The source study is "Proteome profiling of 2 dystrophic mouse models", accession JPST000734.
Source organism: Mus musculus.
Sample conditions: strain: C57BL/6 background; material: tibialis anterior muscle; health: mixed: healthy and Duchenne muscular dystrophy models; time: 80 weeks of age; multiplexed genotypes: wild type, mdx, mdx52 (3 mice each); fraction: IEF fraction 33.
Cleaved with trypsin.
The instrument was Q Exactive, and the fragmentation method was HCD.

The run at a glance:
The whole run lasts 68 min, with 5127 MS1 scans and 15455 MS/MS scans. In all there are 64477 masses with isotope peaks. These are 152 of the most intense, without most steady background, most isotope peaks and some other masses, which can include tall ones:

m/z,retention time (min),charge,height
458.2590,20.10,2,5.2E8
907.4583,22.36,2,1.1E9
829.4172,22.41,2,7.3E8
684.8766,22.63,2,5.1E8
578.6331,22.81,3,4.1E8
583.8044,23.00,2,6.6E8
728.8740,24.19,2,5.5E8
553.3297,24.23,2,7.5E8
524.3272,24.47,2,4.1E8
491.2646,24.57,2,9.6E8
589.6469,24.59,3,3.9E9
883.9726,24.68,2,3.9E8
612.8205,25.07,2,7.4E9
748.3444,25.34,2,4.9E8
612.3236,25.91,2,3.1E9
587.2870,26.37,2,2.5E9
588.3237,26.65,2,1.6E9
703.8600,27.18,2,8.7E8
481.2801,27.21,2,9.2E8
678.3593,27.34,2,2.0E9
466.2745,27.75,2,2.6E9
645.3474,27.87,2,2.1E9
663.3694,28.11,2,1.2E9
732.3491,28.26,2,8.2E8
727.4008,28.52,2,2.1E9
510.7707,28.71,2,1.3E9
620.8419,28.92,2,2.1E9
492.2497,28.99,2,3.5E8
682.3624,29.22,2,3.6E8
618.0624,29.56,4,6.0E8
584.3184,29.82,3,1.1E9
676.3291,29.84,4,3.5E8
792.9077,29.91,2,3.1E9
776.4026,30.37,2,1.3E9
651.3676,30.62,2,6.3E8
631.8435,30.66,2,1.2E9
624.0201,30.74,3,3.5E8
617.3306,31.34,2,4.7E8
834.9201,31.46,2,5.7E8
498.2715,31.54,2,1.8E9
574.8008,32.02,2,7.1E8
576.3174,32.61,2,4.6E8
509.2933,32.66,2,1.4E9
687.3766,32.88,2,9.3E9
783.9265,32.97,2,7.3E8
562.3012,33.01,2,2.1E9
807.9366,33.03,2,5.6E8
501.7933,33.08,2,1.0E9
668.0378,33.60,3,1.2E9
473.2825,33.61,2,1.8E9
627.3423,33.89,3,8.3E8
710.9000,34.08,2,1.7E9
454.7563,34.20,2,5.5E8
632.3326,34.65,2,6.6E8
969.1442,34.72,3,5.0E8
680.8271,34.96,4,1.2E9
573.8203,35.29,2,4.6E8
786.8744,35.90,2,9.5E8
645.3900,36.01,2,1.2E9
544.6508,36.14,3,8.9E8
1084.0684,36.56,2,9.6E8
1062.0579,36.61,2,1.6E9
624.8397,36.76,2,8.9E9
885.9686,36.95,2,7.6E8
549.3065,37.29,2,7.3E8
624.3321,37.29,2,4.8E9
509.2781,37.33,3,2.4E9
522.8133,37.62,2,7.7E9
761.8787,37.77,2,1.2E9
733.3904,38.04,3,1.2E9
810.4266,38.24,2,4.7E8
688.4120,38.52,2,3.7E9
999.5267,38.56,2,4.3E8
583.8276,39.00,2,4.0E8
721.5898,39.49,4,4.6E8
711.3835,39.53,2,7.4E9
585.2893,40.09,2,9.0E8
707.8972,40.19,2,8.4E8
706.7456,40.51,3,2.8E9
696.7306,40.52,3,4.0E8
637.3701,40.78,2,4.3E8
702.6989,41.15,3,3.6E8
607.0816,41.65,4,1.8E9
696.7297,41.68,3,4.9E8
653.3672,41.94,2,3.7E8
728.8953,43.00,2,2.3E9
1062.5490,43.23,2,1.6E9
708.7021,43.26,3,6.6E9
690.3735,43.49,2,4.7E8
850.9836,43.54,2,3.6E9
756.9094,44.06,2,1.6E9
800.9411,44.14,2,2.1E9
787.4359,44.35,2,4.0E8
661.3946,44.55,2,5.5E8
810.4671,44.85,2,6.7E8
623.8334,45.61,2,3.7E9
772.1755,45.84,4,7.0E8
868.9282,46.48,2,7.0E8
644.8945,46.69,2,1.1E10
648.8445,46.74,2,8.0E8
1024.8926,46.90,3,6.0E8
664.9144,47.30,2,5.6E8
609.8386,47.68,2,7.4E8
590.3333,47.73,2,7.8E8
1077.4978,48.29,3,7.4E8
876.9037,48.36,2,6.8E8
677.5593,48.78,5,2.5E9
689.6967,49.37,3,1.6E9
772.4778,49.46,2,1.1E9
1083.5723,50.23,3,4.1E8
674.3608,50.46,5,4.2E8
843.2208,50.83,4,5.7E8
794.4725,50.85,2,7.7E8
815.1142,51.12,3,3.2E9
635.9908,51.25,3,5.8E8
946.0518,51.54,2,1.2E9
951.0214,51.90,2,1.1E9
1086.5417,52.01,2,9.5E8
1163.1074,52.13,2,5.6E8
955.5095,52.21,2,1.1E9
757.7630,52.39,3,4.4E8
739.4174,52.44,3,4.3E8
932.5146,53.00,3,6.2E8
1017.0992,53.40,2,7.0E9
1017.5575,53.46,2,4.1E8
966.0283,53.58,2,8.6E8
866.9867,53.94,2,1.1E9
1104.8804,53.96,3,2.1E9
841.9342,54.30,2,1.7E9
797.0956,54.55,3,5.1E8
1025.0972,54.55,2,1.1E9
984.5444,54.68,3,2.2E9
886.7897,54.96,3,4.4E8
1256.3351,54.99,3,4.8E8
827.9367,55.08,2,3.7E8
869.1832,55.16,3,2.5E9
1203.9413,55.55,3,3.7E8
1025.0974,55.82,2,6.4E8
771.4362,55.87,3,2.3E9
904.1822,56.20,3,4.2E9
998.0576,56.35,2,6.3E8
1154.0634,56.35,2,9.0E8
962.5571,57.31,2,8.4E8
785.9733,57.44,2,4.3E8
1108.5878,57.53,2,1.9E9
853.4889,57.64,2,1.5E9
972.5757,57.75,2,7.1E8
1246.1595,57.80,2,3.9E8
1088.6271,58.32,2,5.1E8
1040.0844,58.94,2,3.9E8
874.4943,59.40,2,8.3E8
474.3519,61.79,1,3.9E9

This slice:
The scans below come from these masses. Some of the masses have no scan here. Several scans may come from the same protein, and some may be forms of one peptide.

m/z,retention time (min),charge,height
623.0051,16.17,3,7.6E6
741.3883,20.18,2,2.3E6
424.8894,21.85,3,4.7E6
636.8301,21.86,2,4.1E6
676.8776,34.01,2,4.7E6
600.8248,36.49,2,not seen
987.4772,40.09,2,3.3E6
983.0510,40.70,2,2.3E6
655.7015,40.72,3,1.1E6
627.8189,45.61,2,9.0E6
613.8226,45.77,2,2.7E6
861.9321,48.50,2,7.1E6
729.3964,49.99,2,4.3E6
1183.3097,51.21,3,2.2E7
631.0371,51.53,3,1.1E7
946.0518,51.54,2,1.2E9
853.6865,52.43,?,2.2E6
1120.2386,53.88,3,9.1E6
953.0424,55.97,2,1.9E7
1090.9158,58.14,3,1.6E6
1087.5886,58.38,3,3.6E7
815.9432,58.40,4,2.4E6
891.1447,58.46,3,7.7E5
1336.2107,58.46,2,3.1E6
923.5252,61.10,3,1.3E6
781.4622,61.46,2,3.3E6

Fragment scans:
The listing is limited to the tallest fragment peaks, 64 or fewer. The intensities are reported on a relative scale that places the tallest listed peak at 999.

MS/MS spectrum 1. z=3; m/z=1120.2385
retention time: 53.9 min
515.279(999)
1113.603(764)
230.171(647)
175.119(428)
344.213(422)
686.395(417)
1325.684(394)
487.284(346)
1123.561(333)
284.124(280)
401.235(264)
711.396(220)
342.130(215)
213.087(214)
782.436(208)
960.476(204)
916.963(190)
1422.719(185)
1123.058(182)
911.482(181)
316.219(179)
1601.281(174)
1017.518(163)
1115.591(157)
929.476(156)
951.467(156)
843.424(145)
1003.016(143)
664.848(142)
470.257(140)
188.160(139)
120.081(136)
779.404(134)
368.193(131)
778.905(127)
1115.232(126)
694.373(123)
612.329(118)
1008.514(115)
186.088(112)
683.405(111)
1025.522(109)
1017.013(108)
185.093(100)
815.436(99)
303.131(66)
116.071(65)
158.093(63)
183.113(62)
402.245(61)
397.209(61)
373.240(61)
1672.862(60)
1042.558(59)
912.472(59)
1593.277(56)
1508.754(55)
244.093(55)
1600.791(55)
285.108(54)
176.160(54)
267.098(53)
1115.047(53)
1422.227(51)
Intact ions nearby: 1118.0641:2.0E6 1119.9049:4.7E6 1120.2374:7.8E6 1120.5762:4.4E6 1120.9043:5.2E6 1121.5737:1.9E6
Interpreted peaks: imm F 120.08, y1-NH3 158.09, y1 175.12, internal PD-CO 185.09, internal GQ 186.09, internal PD 213.09, intact tag 230.17, internal EN 244.09, internal PDA 284.12, a1 316.22, b1 344.21, internal GNPV 368.19, a2 373.24, internal PVAE 397.21, b2 401.24, y3 402.25, a3 487.28, b3 515.28, b4 612.33, b10++ 664.85, a5 683.41, y6 686.40, b5-NH3 694.37, b5 711.40, b12++ 778.91, b12++ isotope 779.40, b6 782.44, y7 815.44, b13++ 843.42, b7 911.48, b14++ 916.96, y8 929.48, b15-H2O++ 951.47, b15++ 960.48, b16++ 1017.01, b16++ isotope 1017.52, b8 1025.52, y9 1042.56, y10 1113.60, b18++ 1123.06, b18++ isotope 1123.56, y12 1325.68, y25++ 1422.23, y25++ isotope 1422.72, y14-NH3 1508.75, y15 1672.86
Best candidate: [+229.1629]-NGNPVAENFRVEEFSLPDALNEGQVQVR isolated at M+1
Estimated probability: 0.99
Close rivals: none in contention
Source protein: Prostaglandin reductase 2 (Ptgr2, Q8VDQ1)

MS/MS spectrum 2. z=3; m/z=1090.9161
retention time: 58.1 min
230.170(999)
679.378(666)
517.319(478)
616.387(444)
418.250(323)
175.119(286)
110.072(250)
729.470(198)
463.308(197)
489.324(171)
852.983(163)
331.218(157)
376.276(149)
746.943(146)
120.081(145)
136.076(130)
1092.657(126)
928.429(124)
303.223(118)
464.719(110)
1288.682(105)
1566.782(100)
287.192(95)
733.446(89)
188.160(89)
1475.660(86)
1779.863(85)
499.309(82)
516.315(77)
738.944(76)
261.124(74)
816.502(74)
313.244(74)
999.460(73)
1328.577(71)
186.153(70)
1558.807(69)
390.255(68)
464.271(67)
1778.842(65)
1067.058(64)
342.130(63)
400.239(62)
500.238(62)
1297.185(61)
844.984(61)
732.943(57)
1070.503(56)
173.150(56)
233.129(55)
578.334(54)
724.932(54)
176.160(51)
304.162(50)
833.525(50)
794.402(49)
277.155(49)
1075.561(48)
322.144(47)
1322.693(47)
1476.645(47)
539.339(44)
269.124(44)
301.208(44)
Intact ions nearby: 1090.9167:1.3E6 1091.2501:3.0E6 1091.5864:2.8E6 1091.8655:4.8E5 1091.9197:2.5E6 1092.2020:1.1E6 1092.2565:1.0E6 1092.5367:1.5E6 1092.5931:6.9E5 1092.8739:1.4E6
Interpreted peaks: -
Best candidate: none found

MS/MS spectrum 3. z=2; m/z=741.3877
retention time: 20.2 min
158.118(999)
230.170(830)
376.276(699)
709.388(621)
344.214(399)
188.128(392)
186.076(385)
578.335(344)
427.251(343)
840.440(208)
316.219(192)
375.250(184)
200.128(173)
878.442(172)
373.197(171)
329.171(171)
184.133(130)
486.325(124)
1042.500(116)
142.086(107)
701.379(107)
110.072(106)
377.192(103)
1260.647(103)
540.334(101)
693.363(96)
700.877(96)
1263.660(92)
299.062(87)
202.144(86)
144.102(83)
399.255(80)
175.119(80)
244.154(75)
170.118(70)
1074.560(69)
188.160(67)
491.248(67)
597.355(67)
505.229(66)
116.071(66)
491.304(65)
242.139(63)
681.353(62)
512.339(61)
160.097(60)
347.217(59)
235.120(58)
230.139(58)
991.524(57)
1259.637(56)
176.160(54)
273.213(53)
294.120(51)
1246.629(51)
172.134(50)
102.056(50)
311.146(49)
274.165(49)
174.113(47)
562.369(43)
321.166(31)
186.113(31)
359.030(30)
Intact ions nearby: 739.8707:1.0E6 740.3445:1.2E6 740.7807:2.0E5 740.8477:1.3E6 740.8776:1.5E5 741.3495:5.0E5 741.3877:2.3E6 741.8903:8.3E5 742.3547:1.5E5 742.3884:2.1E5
Interpreted peaks: intact tag 230.17, a1 316.22, b1 344.21, y1 376.28, b2-CH4SO 427.25, b2 491.25, y2 491.30, b3-CH4SO 540.33, y3 578.34, b4-CH4SO 597.36, y4 693.36, prec-CH4SO++ 709.39, b6-CH4SO 840.44, y6 878.44, y7 991.52, b8-CH4SO 1042.50, y8-CH4SO 1074.56
Best candidate: [+229.1629]-NM[+15.9949]IGQDSDK[+229.1629]
Estimated probability: 0.99
Close rivals: none in contention
Source protein: von Willebrand factor A domain-containing protein 8 (Vwa8, Q8CC88)

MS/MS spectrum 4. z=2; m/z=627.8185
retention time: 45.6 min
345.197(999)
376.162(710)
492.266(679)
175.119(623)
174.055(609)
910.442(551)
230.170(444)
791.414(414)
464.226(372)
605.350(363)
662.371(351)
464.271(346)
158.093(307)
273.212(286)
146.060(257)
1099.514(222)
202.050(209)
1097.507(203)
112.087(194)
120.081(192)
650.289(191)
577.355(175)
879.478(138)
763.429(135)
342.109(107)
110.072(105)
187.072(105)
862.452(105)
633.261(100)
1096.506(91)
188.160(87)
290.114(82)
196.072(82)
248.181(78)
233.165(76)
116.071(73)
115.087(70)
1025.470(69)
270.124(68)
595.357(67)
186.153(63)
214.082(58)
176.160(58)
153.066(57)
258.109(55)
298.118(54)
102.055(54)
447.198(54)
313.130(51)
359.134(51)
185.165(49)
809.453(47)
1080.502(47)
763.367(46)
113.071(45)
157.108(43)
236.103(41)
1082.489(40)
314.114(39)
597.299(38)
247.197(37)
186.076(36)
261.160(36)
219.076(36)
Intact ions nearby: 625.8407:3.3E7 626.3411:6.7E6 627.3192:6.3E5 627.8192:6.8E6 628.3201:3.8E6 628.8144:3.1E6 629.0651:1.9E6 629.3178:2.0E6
Interpreted peaks: imm E 102.06, imm R-NH3 112.09, imm F 120.08, y1-H2O 157.11, y1-NH3 158.09, y1 175.12, internal GE 187.07, intact tag 230.17, internal FI-CO 233.17, internal GEA 258.11, internal FI 261.16, internal AW[+31.9898] 290.11, b1 345.20, y2-NH3 376.16, y3-NH3 447.20, y3 464.23, a2 464.27, b2 492.27, a3 577.36, b3 605.35, y5-NH3 633.26, y5 650.29, b4 662.37, y6 763.37, b5 791.41, b6 862.45, y7 910.44
Best candidate: [+229.1629]-DFIGEAW[+31.9898]R
Estimated probability: 0.90
Close rivals: none in contention
Source protein: L-threonine aldolase (Tha1, Q6XPS7)

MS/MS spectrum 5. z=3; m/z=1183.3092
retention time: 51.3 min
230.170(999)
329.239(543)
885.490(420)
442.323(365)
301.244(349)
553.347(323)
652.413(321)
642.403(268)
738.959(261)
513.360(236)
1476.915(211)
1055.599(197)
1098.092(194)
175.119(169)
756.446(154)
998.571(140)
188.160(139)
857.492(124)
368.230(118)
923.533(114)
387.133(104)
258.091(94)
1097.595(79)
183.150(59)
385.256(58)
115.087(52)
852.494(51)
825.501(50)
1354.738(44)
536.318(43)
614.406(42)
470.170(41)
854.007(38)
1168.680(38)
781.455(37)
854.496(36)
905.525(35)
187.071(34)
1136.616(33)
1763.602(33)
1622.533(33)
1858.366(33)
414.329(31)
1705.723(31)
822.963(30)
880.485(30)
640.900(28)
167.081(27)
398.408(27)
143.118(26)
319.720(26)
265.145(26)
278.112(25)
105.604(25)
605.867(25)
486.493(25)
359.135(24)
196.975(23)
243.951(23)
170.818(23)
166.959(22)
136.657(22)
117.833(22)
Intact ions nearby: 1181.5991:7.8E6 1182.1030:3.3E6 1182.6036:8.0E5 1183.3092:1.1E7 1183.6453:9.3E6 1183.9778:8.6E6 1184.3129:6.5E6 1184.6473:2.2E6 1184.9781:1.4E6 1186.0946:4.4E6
Interpreted peaks: y1 175.12, internal GE 187.07, intact tag 230.17, internal PC[+57.0215] 258.09, a1 301.24, b1 329.24, y3-NH3 368.23, y3 385.26, internal EPC[+57.0215] 387.13, a2 414.33, b2 442.32, b3 513.36, y5-NH3 536.32, y5 553.35, a4 614.41, y10++ 640.90, b4 642.40, y6 652.41, y12++ 738.96, b5 756.45, y7 781.46, internal PVK[+229.1629]AAE 825.50, y8 852.49, y14++ 854.01, a6 857.49, b6 885.49, y9-H2O 905.53, y9 923.53, b7 998.57, b8 1055.60, y18++ 1097.60, y18++ isotope 1098.09, b9 1168.68, b11 1354.74, y12 1476.92
Best candidate: [+229.1629]-VLAENEIGIGEPC[+57.0215]ETTEPVK[+229.1629]AAEVPAPIR
Estimated probability: 0.99
Close rivals: none in contention
Source protein: Titin (Ttn, A2ASS6)

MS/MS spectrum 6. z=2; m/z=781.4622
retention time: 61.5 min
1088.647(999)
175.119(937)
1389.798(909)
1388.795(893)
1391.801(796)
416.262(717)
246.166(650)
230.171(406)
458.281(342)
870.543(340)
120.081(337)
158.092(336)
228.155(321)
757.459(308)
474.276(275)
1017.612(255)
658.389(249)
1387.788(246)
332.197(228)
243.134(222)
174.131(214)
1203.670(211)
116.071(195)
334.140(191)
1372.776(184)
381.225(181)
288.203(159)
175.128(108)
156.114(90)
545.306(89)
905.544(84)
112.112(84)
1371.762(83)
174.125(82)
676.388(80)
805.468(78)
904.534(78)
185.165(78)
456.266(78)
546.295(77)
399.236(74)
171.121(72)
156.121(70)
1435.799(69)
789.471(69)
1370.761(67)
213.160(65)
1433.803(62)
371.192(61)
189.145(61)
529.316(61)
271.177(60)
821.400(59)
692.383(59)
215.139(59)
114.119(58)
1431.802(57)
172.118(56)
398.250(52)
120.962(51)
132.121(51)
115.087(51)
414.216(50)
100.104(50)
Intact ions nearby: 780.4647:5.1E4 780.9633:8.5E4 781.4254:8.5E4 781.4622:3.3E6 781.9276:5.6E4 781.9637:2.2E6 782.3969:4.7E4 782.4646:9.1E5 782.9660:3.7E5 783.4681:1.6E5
Interpreted peaks: y1-NH3 158.09, y1 175.12, intact tag 230.17, b1 458.28, b2 545.31, b3 658.39, y5 692.38, b5 870.54, y7 904.53, y7 isotope 905.54, y8 1017.61, b9-NH3 1370.76, b9-NH3 isotope 1371.76, b9 1387.79
Best candidate: [+229.1629]-K[+100.0160]SLLVHHSRR
Estimated probability: 0.90
Close rivals: none in contention
Source protein: Large ribosomal subunit protein uL3-like (Rpl3l, E9PWZ3)

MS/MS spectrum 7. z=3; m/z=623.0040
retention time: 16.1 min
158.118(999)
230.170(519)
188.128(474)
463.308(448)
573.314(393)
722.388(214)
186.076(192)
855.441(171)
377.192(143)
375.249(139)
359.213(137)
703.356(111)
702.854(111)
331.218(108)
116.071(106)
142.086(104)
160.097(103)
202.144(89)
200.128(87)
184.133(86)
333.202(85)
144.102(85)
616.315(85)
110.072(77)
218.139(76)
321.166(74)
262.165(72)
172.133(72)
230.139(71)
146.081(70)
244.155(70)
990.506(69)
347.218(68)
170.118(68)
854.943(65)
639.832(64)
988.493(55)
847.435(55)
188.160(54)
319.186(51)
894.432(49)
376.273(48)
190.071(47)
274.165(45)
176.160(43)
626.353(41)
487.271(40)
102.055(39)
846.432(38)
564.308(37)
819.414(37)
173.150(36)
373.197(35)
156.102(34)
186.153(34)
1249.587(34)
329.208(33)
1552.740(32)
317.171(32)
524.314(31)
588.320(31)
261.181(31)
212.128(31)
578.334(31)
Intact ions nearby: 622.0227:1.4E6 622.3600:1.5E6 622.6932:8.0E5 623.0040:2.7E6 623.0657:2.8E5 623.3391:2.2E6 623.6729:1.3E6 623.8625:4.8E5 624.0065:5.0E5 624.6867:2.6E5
Interpreted peaks: imm E 102.06, intact tag 230.17, a1 331.22, b1 359.21, y1 376.27, y2 463.31, b2 487.27, b6-H2O++ 564.31, b6++ 573.31, y3 578.33, a3 588.32, b3 616.32, y8++ 626.35, b9++ 702.85, b9++ isotope 703.36, y5 722.39, y7 894.43
Best candidate: [+229.1629]-EQEK[+229.1629]GDGSDSK[+229.1629]
Estimated probability: 0.99
Close rivals: none in contention
Source protein: La-related protein 1 (Larp1, Q6ZQ58)

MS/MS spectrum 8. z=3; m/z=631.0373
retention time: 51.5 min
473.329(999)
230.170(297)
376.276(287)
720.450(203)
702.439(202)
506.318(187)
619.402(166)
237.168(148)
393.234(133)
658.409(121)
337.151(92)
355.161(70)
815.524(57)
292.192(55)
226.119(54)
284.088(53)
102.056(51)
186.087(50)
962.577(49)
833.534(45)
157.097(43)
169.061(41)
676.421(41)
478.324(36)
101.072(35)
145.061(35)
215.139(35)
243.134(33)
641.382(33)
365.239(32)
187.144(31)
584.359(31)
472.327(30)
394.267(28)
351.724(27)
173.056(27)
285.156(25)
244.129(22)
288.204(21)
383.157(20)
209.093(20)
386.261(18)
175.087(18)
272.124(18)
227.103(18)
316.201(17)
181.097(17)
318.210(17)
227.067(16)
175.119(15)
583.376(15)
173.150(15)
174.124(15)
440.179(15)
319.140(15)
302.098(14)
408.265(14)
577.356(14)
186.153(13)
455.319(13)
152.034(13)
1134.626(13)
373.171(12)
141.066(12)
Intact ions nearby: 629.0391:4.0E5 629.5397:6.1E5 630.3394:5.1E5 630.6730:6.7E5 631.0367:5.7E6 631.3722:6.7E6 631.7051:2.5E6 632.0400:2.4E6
Interpreted peaks: imm Q 101.07, imm E 102.06, internal N[+0.9840]G-CO 145.06, internal GV 157.10, internal N[+0.9840]G 173.06, internal GQ 186.09, internal LT-CO 187.14, internal LT 215.14, internal QP 226.12, intact tag 230.17, y2++ 237.17, internal IE 243.13, internal N[+0.9840]GV 272.12, internal EN[+0.9840]G-H2O 284.09, internal VGQ 285.16, internal EN[+0.9840]G 302.10, a1 365.24, y1 376.28, b1 393.23, y2-H2O 455.32, y2 473.33, a2 478.32, b2 506.32, y3-H2O 583.38, y3-NH3 584.36, b3 619.40, y4-NH3 641.38, y4 658.41, b4-H2O 702.44, b4 720.45, b5-H2O 815.52, b5 833.53, b6 962.58, b8 1134.63
Best candidate: [+229.1629]-YILTIEN[+0.9840]GVGQPK[+229.1629]
Estimated probability: 0.90
Close rivals: none in contention
Source protein: Titin (Ttn, A2ASS6)

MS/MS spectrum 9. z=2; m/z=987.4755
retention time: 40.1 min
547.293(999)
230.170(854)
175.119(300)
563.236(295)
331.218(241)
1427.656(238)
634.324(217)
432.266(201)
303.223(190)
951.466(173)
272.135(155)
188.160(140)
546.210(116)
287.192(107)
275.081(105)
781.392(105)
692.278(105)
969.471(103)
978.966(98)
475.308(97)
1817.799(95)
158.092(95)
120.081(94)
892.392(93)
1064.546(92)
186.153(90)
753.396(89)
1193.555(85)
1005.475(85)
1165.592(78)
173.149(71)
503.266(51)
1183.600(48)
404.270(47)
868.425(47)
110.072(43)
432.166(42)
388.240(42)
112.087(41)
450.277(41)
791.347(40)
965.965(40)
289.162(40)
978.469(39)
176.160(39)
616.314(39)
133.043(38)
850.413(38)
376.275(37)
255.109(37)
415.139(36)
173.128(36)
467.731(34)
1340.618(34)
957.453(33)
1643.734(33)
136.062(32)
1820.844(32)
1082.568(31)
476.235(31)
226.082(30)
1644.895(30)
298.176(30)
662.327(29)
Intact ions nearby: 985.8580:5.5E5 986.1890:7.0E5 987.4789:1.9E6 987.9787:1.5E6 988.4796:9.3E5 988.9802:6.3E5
Interpreted peaks: imm R-NH3 112.09, imm F 120.08, imm C(cam) 133.04, y1-NH3 158.09, y1 175.12, intact tag 230.17, y2-NH3 272.14, internal NC[+57.0215] 275.08, y2 289.16, a1 303.22, b1 331.22, a2 404.27, y3-NH3 432.17, b2 432.27, y4-NH3 546.21, b3 547.29, y4 563.24, b4-H2O 616.31, b4 634.32, y5 692.28, a5 753.40, b5 781.39, y6 791.35, b6-H2O 850.41, b6 868.43, y7 892.39, b7-H2O 951.47, b7 969.47, prec-H2O++ 978.47, prec-NH3++ 978.97, y8 1005.48, b8-H2O 1064.55, b9-H2O 1165.59, b9 1183.60, y10 1193.56, y11 1340.62, y12 1427.66, y14 1643.73
Best candidate: [+229.1629]-TTDSFSTLTVENC[+57.0215]NR
Estimated probability: 0.99
Close rivals: none in contention
Source protein: Titin (Ttn, A2ASS6)

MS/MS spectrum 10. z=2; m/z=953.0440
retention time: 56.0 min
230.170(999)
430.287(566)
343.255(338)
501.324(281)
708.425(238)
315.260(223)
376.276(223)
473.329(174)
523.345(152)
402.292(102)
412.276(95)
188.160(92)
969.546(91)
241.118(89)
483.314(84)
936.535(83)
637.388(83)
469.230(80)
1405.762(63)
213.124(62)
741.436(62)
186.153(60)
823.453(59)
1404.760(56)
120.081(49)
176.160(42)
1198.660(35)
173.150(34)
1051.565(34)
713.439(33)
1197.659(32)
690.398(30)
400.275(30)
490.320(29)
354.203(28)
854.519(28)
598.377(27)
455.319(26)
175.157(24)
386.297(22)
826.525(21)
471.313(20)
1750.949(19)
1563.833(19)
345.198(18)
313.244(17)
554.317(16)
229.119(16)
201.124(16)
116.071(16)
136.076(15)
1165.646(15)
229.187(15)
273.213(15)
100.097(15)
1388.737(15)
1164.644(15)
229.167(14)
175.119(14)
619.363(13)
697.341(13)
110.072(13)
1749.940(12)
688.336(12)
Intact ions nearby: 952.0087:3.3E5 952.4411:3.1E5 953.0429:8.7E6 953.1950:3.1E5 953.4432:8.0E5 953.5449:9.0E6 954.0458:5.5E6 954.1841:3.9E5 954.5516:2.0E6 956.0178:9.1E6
Interpreted peaks: imm F 120.08, internal LD-CO 201.12, internal PE[+14.0157]-CO 213.12, internal LD 229.12, intact tag 230.17, internal PE[+14.0157] 241.12, a1 315.26, b1 343.26, internal PE[+14.0157]L 354.20, y1 376.28, a2 402.29, b2-H2O 412.28, b2 430.29, internal PE[+14.0157]LD 469.23, a3 473.33, b3-H2O 483.31, b3 501.32, y2 523.35, b4 598.38, y3 637.39, internal PE[+14.0157]LDID 697.34, y4 708.43, a5 713.44, b5 741.44, y5 823.45, a6 826.53, b6 854.52, y6 936.54, b7 969.55, y7 1051.57, y8 1164.64, y8 isotope 1165.65, b9 1197.66, b9 isotope 1198.66, y10 1404.76, y10 isotope 1405.76
Best candidate: [+229.1629]-LSAPE[+14.0157]LDIDANFK[+229.1629]
Estimated probability: 0.90
Close rivals: none in contention
Source protein: Titin (Ttn, A2ASS6)

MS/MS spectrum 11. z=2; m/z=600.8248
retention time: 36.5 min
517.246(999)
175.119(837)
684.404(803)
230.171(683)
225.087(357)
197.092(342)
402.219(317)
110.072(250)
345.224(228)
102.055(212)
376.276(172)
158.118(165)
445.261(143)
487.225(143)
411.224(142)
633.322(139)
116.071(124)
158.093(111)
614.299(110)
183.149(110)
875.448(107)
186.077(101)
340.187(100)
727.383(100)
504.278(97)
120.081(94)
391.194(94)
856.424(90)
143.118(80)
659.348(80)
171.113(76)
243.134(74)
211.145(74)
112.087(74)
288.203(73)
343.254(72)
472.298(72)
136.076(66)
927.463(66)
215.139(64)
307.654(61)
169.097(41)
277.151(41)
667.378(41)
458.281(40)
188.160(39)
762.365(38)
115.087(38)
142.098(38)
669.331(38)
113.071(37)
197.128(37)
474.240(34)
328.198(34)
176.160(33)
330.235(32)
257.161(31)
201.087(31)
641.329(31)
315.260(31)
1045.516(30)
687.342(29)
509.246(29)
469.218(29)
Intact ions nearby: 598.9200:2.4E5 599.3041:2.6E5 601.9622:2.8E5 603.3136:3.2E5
Interpreted peaks: imm E 102.06, imm R-NH3 112.09, internal AV-CO 143.12, y1-NH3 158.09, internal AV 171.11, y1 175.12, internal PL-CO 183.15, internal EA 201.09, internal PL 211.15, internal LE-CO 215.14, intact tag 230.17, internal LE 243.13, y2-NH3 257.16, y3-NH3 328.20, internal PLE 340.19, y3 345.22, b2 402.22, internal PLEA 411.22, b3 517.25, b4 614.30, y6-NH3 667.38, y6 684.40, b5 727.38, b6 856.42, b7 927.46
Best candidate: [+229.1629]-GDDPLEAVR
Estimated probability: 0.75
Close rivals: none in contention

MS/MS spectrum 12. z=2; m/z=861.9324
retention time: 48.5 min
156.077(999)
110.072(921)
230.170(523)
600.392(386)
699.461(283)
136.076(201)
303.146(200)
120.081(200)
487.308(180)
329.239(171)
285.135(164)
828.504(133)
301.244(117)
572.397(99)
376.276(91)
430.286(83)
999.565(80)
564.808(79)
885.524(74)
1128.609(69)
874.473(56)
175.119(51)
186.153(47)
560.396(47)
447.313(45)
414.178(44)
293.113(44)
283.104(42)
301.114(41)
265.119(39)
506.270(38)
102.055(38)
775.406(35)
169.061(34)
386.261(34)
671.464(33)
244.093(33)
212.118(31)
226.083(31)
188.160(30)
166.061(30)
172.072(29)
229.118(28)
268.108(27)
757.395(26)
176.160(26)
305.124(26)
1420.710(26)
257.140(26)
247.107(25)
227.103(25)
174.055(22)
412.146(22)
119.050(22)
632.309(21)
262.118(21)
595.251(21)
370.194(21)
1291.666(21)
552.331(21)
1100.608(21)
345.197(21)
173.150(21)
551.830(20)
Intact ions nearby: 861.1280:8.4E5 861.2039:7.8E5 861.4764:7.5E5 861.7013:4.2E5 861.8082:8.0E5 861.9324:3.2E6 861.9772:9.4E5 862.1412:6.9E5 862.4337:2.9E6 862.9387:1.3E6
Interpreted peaks: imm E 102.06, imm H 110.07, imm F 120.08, imm Y 136.08, y1 156.08, internal GN 172.07, internal NE-H2O 226.08, internal VE 229.12, intact tag 230.17, internal NE 244.09, internal EY-CO 265.12, internal EGN-H2O 283.10, y2-H2O 285.14, internal EY 293.11, internal EGN 301.11, a1 301.24, y2 303.15, b1 329.24, y3-H2O 414.18, b2 430.29, b3 487.31, a4 572.40, y4 595.25, b4 600.39, a5 671.46, b5 699.46, b6 828.50, b7 885.52, b8 999.57, a9 1100.61, b9 1128.61, b10 1291.67, b11 1420.71
Best candidate: [+229.1629]-VTGLVEGNEYEFH
Estimated probability: 0.99
Close rivals: none in contention
Source protein: Titin (Ttn, A2ASS6)

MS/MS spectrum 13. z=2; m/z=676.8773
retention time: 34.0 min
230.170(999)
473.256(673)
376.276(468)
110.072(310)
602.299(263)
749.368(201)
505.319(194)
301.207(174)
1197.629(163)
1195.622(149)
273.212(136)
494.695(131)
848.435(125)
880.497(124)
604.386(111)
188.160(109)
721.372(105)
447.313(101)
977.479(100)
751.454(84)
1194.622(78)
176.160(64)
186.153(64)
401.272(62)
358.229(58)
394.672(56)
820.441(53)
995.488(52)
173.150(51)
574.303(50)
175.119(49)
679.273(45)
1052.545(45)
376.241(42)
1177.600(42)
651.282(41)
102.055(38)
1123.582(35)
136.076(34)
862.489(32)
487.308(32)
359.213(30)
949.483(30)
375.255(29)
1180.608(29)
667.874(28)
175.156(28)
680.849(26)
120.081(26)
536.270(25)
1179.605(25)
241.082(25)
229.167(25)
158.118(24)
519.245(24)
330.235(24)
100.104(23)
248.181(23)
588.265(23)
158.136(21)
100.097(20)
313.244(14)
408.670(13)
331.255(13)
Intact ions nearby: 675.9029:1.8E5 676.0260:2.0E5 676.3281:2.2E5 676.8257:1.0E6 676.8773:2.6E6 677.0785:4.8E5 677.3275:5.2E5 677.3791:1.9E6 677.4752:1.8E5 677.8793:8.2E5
Interpreted peaks: imm E 102.06, imm F 120.08, intact tag 230.17, a1 273.21, b1 301.21, a2 330.24, b2 358.23, y1 376.28, b3 473.26, y2-H2O 487.31, y2 505.32, a4 574.30, b4 602.30, y3 604.39, prec-H2O++ 667.87, a5 721.37, b5 749.37, y4 751.45, a6 820.44, b6 848.44, y5-H2O 862.49, y5 880.50, a7 949.48, b7 977.48, y7 1052.55
Best candidate: [+229.1629]-AGDEFVEK[+229.1629]
Estimated probability: 0.99
Close rivals: none in contention
Source protein: Hydroxyacyl-coenzyme A dehydrogenase, mitochondrial (Hadh, Q61425)

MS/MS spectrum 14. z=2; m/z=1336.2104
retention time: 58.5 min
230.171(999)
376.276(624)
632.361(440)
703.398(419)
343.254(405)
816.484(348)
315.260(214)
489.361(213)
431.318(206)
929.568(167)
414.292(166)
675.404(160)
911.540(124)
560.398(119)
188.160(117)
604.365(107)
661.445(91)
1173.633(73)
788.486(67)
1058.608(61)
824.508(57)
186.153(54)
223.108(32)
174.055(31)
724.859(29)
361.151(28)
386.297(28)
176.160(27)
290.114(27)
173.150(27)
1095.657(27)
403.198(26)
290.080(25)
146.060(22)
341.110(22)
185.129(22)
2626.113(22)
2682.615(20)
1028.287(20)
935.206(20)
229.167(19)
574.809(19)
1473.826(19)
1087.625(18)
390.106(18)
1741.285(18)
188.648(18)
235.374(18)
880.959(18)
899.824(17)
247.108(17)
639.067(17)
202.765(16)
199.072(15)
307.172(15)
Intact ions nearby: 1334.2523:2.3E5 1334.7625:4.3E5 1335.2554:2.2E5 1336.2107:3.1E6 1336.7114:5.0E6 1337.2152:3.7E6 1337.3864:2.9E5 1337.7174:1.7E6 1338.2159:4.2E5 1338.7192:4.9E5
Interpreted peaks: internal AL 185.13, intact tag 230.17, internal C[+57.0215]E 290.08, internal AW[+31.9898] 290.11, a1 315.26, b1 343.25, internal AW[+31.9898]A 361.15, y1 376.28, a2 386.30, internal DNC[+57.0215] 390.11, internal W[+31.9898]AL 403.20, b2 414.29, y2 489.36, y3 560.40, a3 604.37, b3 632.36, y4 661.45, a4 675.40, b4 703.40, a5 788.49, b5 816.48, y5 824.51, y6 911.54, b6 929.57, b7 1058.61, y8 1095.66, b8 1173.63
Best candidate: [+229.1629]-LAW[+31.9898]ALIEDNC[+57.0215]EALSYTAIK[+229.1629]
Estimated probability: 0.90
Close rivals: none in contention
Source protein: Titin (Ttn, A2ASS6)

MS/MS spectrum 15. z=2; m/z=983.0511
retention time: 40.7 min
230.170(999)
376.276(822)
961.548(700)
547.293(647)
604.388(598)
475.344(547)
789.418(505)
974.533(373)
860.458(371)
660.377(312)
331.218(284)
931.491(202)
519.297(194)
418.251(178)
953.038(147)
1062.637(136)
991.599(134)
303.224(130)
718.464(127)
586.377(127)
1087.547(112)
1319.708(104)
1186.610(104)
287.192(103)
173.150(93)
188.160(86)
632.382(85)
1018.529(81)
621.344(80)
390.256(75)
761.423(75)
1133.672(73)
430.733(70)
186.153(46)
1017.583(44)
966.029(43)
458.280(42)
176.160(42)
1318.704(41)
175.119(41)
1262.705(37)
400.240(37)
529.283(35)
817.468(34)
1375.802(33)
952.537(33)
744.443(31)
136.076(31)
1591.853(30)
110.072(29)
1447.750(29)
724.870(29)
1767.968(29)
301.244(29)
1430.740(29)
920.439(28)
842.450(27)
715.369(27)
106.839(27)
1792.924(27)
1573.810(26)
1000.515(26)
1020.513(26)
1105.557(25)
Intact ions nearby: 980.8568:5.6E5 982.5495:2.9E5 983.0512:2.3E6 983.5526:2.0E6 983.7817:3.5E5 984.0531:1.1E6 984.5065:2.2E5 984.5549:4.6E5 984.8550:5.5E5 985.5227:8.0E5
Interpreted peaks: intact tag 230.17, a1 303.22, b1 331.22, y1 376.28, a2 390.26, b2-H2O 400.24, b2 418.25, y2 475.34, a3 519.30, b3-H2O 529.28, b3 547.29, y3-H2O 586.38, y3 604.39, a4 632.38, b4 660.38, a5 761.42, b5 789.42, b6-H2O 842.45, b6 860.46, b7 931.49, b8-H2O 1000.52, b8 1018.53, b9-H2O 1087.55, b9 1105.56, b10-H2O 1186.61
Best candidate: [+229.1629]-TSELEAASSVREVK[+229.1629] isolated at M+1
Estimated probability: 0.90
Close rivals: none in contention
Source protein: Titin (Ttn, A2ASS6)

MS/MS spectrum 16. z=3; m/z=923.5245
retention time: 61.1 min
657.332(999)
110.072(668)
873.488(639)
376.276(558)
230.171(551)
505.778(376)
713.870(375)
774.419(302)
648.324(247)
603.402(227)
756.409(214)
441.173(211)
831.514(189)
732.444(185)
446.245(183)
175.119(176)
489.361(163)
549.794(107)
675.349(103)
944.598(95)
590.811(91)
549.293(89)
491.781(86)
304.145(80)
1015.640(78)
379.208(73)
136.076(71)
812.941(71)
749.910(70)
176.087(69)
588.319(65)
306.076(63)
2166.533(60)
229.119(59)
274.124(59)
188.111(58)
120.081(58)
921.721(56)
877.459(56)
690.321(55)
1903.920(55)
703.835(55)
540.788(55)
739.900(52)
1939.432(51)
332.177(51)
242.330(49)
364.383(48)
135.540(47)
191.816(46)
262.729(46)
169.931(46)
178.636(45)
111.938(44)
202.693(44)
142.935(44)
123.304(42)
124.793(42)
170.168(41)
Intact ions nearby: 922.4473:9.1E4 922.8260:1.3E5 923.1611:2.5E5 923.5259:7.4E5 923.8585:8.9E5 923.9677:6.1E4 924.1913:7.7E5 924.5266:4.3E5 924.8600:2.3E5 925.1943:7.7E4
Interpreted peaks: imm H 110.07, internal DL 229.12, intact tag 230.17, y1 376.28, internal HSTD 441.17, b2 446.25, y2 489.36, b8++ 505.78, b9++ 549.29, b9++ isotope 549.79, b4 588.32, b10-H2O++ 590.81, y3 603.40, b11-H2O++ 648.32, b11++ 657.33, b5 675.35, b12++ 713.87, y4 732.44, b6-H2O 756.41, b6 774.42, b14++ 812.94, y5 831.51, b7 873.49, b15++ 877.46, y6 944.60, y7 1015.64
Best candidate: [+229.1629]-TDAASVVHSTDLVVEAIVENLK[+229.1629]
Estimated probability: 0.99
Close rivals: none in contention
Source protein: Hydroxyacyl-coenzyme A dehydrogenase, mitochondrial (Hadh, Q61425)

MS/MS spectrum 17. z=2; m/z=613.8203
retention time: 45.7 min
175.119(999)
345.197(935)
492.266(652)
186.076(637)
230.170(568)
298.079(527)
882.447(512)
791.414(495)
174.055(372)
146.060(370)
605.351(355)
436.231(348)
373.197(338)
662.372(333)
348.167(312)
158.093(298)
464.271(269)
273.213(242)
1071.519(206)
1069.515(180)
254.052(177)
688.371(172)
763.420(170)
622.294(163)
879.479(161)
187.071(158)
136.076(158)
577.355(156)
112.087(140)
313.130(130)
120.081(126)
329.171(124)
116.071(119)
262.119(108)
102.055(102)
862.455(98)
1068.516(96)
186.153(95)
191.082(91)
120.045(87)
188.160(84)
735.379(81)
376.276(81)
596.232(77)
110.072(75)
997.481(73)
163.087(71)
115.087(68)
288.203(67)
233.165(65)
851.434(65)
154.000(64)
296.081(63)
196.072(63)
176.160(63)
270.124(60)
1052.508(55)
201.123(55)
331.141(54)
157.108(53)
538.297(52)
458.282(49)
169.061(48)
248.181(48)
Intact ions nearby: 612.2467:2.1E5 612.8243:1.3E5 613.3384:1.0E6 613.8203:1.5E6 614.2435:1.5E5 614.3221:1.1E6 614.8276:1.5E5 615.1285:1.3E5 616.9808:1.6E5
Relative to scan 4, the neutral mass is about 28.00 Da lighter. The peaks in common include scan 4's b1, b2, b3, b4, b5, b6 and y1. Shifted by that mass: scan 4's y3 to 436.23, y5 to 622.29, y6 to 735.38, y7 to 882.45.
Interpreted peaks: imm E 102.06, imm R-NH3 112.09, imm F 120.08, y1-H2O 157.11, y1-NH3 158.09, internal GE-H2O 169.06, y1 175.12, internal GE 187.07, intact tag 230.17, internal AW[+3.9949] 262.12, b1 345.20, y2-NH3 348.17, y3 436.23, a2 464.27, b2 492.27, a3 577.36, b3 605.35, y5 622.29, b4 662.37, y6 735.38, a5 763.42, b5 791.41, b6 862.46, y7 882.45
Best candidate: [+229.1629]-DFIGEAW[+3.9949]R
Estimated probability: 0.90
Close rivals: none in contention
Source protein: L-threonine aldolase (Tha1, Q6XPS7)

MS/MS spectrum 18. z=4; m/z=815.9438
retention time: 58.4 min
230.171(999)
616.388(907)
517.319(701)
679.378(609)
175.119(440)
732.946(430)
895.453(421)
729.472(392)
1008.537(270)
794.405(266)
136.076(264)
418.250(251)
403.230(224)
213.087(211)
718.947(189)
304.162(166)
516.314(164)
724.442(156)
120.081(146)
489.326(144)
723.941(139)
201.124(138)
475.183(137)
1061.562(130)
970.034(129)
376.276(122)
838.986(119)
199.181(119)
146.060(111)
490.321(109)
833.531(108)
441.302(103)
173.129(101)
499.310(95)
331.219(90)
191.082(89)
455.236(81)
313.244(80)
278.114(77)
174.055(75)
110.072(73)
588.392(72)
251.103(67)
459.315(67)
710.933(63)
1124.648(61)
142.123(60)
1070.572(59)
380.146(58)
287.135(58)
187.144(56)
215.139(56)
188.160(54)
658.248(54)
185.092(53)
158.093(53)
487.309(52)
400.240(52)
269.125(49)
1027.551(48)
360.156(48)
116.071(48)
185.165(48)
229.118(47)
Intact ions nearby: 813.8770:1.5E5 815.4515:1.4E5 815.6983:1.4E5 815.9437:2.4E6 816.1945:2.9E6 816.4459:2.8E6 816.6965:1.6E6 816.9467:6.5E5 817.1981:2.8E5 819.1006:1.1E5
Interpreted peaks: imm F 120.08, imm Y 136.08, y1-NH3 158.09, internal LS-CO 173.13, y1 175.12, internal PD-CO 185.09, internal IT-CO 187.14, internal LS 201.12, internal PD 213.09, internal IT 215.14, internal VE 229.12, intact tag 230.17, internal SW[+3.9949] 278.11, y2-NH3 287.14, y2 304.16, b1 331.22, internal PDF 360.16, internal TDY 380.15, b2-H2O 400.24, y3 403.23, b2 418.25, internal TK[+229.1629]-H2O 441.30, internal TK[+229.1629] 459.32, internal PDFD 475.18, a3 489.33, b3-H2O 499.31, y4 516.31, b3 517.32, a4 588.39, b4 616.39, y5 679.38, b9-H2O++ 723.94, b9-H2O++ isotope 724.44, b5 729.47, b9++ 732.95, y6 794.41, b11++ 838.99, y7 895.45, b13++ 970.03, y8 1008.54, b16-H2O++ 1061.56, b16++ 1070.57
Best candidate: [+229.1629]-TSVVLSW[+3.9949]TK[+229.1629]PDFDGGSIITDYLVER
Estimated probability: 0.85
Close rivals: none in contention
Source protein: Titin (Ttn, A2ASS6)

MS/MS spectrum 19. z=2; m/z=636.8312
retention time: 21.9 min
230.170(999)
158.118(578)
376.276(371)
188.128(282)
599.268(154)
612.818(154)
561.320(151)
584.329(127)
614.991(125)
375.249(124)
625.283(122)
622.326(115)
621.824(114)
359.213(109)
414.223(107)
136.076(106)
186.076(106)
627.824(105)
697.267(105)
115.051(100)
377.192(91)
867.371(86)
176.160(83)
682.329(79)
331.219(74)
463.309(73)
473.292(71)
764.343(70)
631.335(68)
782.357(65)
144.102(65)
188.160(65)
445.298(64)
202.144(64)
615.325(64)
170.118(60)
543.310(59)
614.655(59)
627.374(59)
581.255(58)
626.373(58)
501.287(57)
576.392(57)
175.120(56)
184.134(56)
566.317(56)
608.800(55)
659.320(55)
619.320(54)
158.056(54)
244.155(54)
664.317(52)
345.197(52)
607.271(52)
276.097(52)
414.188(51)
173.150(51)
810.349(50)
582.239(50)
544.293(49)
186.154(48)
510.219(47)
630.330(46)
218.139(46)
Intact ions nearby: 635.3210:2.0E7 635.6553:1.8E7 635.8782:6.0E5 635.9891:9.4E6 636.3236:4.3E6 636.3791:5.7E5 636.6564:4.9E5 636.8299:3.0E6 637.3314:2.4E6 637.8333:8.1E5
Interpreted peaks: intact tag 230.17, a1 331.22, b1 359.21, y1 376.28, y2-H2O 445.30, y2 463.31, b3 544.29, y3 576.39, prec-H2O++ 627.82, b4 697.27, a5 782.36, b5 810.35
Best candidate: [+229.1629]-EGQDISK[+229.1629] with a calcium ion in place of two protons (+37.947 Da) (unlocalised)
Estimated probability: 0.90
Close rivals: none in contention
Source protein: Titin (Ttn, A2ASS6)

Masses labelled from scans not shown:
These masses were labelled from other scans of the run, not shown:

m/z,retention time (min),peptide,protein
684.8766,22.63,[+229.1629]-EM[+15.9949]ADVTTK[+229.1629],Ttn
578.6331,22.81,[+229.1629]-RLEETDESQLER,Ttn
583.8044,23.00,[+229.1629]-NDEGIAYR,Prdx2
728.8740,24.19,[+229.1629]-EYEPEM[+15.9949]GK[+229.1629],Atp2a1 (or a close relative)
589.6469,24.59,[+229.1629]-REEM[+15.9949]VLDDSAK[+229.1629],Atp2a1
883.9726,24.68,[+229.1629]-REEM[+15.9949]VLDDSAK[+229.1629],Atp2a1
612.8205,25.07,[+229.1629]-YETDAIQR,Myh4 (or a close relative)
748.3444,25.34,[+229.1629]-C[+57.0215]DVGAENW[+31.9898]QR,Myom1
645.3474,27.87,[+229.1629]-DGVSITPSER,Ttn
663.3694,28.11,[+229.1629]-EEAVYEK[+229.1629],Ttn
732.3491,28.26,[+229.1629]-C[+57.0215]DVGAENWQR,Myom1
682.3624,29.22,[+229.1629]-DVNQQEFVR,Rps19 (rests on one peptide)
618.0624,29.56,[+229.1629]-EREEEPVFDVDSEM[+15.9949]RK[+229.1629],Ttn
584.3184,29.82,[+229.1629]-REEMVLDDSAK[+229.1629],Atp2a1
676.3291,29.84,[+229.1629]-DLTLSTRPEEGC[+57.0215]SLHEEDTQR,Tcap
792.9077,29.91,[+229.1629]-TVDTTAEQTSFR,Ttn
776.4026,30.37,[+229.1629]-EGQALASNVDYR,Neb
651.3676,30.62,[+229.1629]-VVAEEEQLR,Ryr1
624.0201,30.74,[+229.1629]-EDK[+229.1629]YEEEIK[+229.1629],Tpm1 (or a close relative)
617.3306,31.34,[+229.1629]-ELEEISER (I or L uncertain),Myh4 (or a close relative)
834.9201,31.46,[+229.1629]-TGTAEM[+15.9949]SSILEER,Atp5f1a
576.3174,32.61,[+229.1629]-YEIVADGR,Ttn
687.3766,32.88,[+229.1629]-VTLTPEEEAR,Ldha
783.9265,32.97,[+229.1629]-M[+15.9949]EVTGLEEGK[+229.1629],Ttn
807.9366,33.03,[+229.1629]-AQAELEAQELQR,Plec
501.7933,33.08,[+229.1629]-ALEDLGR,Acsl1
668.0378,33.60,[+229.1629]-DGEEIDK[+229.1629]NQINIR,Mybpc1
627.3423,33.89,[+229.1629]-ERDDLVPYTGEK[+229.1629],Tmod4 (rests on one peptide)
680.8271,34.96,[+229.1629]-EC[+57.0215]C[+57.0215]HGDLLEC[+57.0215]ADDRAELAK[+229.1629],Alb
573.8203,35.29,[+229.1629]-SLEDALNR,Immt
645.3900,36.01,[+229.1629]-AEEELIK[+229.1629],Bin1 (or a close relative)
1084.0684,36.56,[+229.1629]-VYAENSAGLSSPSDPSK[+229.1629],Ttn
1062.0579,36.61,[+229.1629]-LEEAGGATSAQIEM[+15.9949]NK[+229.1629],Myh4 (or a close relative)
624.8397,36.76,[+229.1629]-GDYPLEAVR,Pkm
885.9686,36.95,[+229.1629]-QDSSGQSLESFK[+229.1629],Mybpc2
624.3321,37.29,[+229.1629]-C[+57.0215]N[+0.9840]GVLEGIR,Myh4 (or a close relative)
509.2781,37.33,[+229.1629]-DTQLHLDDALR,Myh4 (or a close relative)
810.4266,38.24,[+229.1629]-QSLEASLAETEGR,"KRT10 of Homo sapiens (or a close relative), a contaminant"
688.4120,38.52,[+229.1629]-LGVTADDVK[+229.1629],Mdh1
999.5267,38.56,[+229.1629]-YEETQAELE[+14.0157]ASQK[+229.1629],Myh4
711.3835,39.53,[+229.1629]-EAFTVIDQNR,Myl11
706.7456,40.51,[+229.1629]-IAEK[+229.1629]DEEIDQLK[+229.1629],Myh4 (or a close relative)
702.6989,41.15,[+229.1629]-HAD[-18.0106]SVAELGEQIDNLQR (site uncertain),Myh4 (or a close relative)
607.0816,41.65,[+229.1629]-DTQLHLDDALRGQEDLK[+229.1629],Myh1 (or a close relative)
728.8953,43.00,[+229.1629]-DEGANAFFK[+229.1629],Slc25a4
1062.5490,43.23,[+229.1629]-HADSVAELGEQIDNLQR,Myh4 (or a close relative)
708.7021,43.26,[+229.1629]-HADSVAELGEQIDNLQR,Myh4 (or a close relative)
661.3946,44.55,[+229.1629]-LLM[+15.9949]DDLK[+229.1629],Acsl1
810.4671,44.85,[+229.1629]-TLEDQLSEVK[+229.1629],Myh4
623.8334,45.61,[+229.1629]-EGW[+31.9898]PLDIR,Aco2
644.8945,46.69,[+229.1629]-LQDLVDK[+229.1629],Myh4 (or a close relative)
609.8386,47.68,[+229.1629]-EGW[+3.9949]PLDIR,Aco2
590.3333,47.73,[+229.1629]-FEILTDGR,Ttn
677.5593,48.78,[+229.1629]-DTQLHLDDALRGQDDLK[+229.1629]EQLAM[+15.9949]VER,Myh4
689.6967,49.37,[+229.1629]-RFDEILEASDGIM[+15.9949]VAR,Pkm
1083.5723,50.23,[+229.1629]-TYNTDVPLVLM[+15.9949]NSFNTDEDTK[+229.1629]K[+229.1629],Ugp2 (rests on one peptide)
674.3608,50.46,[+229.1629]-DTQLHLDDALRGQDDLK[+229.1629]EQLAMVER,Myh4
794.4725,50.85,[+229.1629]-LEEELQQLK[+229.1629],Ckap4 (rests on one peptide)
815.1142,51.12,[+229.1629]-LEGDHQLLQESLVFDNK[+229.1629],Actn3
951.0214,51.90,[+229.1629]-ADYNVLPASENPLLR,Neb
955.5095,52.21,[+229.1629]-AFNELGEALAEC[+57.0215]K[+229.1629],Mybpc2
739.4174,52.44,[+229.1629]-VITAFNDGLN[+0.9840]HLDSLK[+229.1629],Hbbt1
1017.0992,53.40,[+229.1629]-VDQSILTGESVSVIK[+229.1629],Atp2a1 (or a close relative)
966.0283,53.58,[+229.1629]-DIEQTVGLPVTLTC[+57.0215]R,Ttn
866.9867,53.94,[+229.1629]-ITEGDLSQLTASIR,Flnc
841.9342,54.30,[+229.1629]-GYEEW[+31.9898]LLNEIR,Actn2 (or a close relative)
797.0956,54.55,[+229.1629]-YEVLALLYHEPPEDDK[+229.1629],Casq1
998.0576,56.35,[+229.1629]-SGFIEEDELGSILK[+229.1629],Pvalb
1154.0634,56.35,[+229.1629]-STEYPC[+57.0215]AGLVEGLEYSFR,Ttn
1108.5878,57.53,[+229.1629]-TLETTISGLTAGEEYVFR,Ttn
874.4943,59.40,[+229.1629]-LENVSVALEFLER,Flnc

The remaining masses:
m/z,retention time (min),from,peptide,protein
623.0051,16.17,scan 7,[+229.1629]-EQEK[+229.1629]GDGSDSK[+229.1629],Larp1
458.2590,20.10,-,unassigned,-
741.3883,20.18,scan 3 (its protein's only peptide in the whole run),[+229.1629]-NM[+15.9949]IGQDSDK[+229.1629],Vwa8 (rests on one peptide)
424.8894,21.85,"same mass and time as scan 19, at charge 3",[+229.1629]-EGQDISK[+229.1629] with a calcium ion in place of two protons (+37.947 Da); the site is not settled,Ttn
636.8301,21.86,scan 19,"[+229.1629]-EGQDISK[+229.1629], carrying a calcium ion in place of two protons (+37.947 Da) at an undetermined site",Ttn
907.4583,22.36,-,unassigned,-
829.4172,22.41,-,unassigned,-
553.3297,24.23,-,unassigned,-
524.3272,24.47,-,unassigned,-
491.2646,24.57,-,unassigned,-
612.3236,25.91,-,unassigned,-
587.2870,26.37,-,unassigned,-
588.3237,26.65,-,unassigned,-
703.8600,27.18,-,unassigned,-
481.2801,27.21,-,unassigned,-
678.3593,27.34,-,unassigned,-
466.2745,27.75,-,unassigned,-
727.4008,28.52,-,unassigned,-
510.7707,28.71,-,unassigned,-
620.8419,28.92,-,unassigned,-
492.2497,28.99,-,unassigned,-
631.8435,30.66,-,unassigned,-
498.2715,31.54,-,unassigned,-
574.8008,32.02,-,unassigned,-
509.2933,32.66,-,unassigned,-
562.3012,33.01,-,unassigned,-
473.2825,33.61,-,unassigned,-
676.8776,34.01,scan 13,[+229.1629]-AGDEFVEK[+229.1629],Hadh
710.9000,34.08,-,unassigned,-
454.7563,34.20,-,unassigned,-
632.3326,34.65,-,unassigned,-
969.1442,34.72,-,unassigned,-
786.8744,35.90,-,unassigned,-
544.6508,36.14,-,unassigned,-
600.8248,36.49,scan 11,[+229.1629]-GDDPLEAVR (uncertain),-
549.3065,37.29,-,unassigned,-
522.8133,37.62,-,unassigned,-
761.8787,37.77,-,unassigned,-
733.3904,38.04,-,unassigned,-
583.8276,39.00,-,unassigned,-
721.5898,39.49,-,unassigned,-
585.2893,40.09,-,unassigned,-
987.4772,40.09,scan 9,[+229.1629]-TTDSFSTLTVENC[+57.0215]NR,Ttn
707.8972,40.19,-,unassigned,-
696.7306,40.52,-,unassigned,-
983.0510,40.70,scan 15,[+229.1629]-TSELEAASSVREVK[+229.1629] isolated at M+1,Ttn
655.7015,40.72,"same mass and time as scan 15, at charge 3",[+229.1629]-TSELEAASSVREVK[+229.1629] isolated at M+1,Ttn
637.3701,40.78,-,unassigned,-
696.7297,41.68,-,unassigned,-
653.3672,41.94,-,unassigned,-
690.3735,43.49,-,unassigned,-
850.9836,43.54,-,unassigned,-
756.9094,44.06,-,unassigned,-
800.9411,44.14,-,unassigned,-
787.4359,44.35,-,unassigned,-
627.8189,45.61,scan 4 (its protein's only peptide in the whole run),[+229.1629]-DFIGEAW[+31.9898]R,Tha1 (rests on one peptide)
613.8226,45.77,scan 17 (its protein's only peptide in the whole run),[+229.1629]-DFIGEAW[+3.9949]R,Tha1 (rests on one peptide)
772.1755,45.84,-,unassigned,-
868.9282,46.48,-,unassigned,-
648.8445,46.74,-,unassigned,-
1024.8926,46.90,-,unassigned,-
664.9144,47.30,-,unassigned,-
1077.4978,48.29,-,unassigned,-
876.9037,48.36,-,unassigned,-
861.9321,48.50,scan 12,[+229.1629]-VTGLVEGNEYEFH,Ttn
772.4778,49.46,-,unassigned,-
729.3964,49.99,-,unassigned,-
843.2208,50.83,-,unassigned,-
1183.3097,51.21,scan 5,[+229.1629]-VLAENEIGIGEPC[+57.0215]ETTEPVK[+229.1629]AAEVPAPIR,Ttn
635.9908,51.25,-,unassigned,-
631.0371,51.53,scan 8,[+229.1629]-YILTIEN[+0.9840]GVGQPK[+229.1629],Ttn
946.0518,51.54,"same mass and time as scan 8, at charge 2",[+229.1629]-YILTIEN[+0.9840]GVGQPK[+229.1629],Ttn
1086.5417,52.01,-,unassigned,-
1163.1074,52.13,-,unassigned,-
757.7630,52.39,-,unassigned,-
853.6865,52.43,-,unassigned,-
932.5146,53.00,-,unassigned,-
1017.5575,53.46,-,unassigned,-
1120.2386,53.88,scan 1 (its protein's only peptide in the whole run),[+229.1629]-NGNPVAENFRVEEFSLPDALNEGQVQVR isolated at M+1,Ptgr2 (rests on one peptide)
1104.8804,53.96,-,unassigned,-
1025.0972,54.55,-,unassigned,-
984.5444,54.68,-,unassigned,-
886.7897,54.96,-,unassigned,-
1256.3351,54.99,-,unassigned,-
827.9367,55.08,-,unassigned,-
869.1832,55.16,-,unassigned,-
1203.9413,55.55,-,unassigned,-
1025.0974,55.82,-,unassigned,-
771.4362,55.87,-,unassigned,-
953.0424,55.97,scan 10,[+229.1629]-LSAPE[+14.0157]LDIDANFK[+229.1629],Ttn
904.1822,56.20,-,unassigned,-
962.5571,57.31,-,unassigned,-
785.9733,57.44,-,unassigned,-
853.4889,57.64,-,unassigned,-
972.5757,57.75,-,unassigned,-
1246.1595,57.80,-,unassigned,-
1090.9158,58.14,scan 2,unassigned,-
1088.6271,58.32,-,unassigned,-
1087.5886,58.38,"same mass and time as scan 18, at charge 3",[+229.1629]-TSVVLSW[+3.9949]TK[+229.1629]PDFDGGSIITDYLVER,Ttn
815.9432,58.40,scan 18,[+229.1629]-TSVVLSW[+3.9949]TK[+229.1629]PDFDGGSIITDYLVER,Ttn
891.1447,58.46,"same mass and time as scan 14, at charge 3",[+229.1629]-LAW[+31.9898]ALIEDNC[+57.0215]EALSYTAIK[+229.1629],Ttn
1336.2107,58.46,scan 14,[+229.1629]-LAW[+31.9898]ALIEDNC[+57.0215]EALSYTAIK[+229.1629],Ttn
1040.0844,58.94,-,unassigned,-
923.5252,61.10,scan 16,[+229.1629]-TDAASVVHSTDLVVEAIVENLK[+229.1629],Hadh
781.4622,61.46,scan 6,[+229.1629]-K[+100.0160]SLLVHHSRR,Rpl3l
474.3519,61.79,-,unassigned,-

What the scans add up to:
- Scans 5, 8, 9, 10, 12, 14, 15, 18 and 19: 9 peptides of Titin (Ttn, A2ASS6). These scans cover residues 29131-29143, 29228-29256, 29266-29290, 29886-29904, 30003-30015, 30141-30153, 30195-30209, 31962-31968 and 34291-34304 of its 35213 residues.
- Scans 13 and 16: 2 peptides of Hydroxyacyl-coenzyme A dehydrogenase, mitochondrial (Hadh, Q61425). These scans cover residues 88-95 and 104-125 of its 314 residues.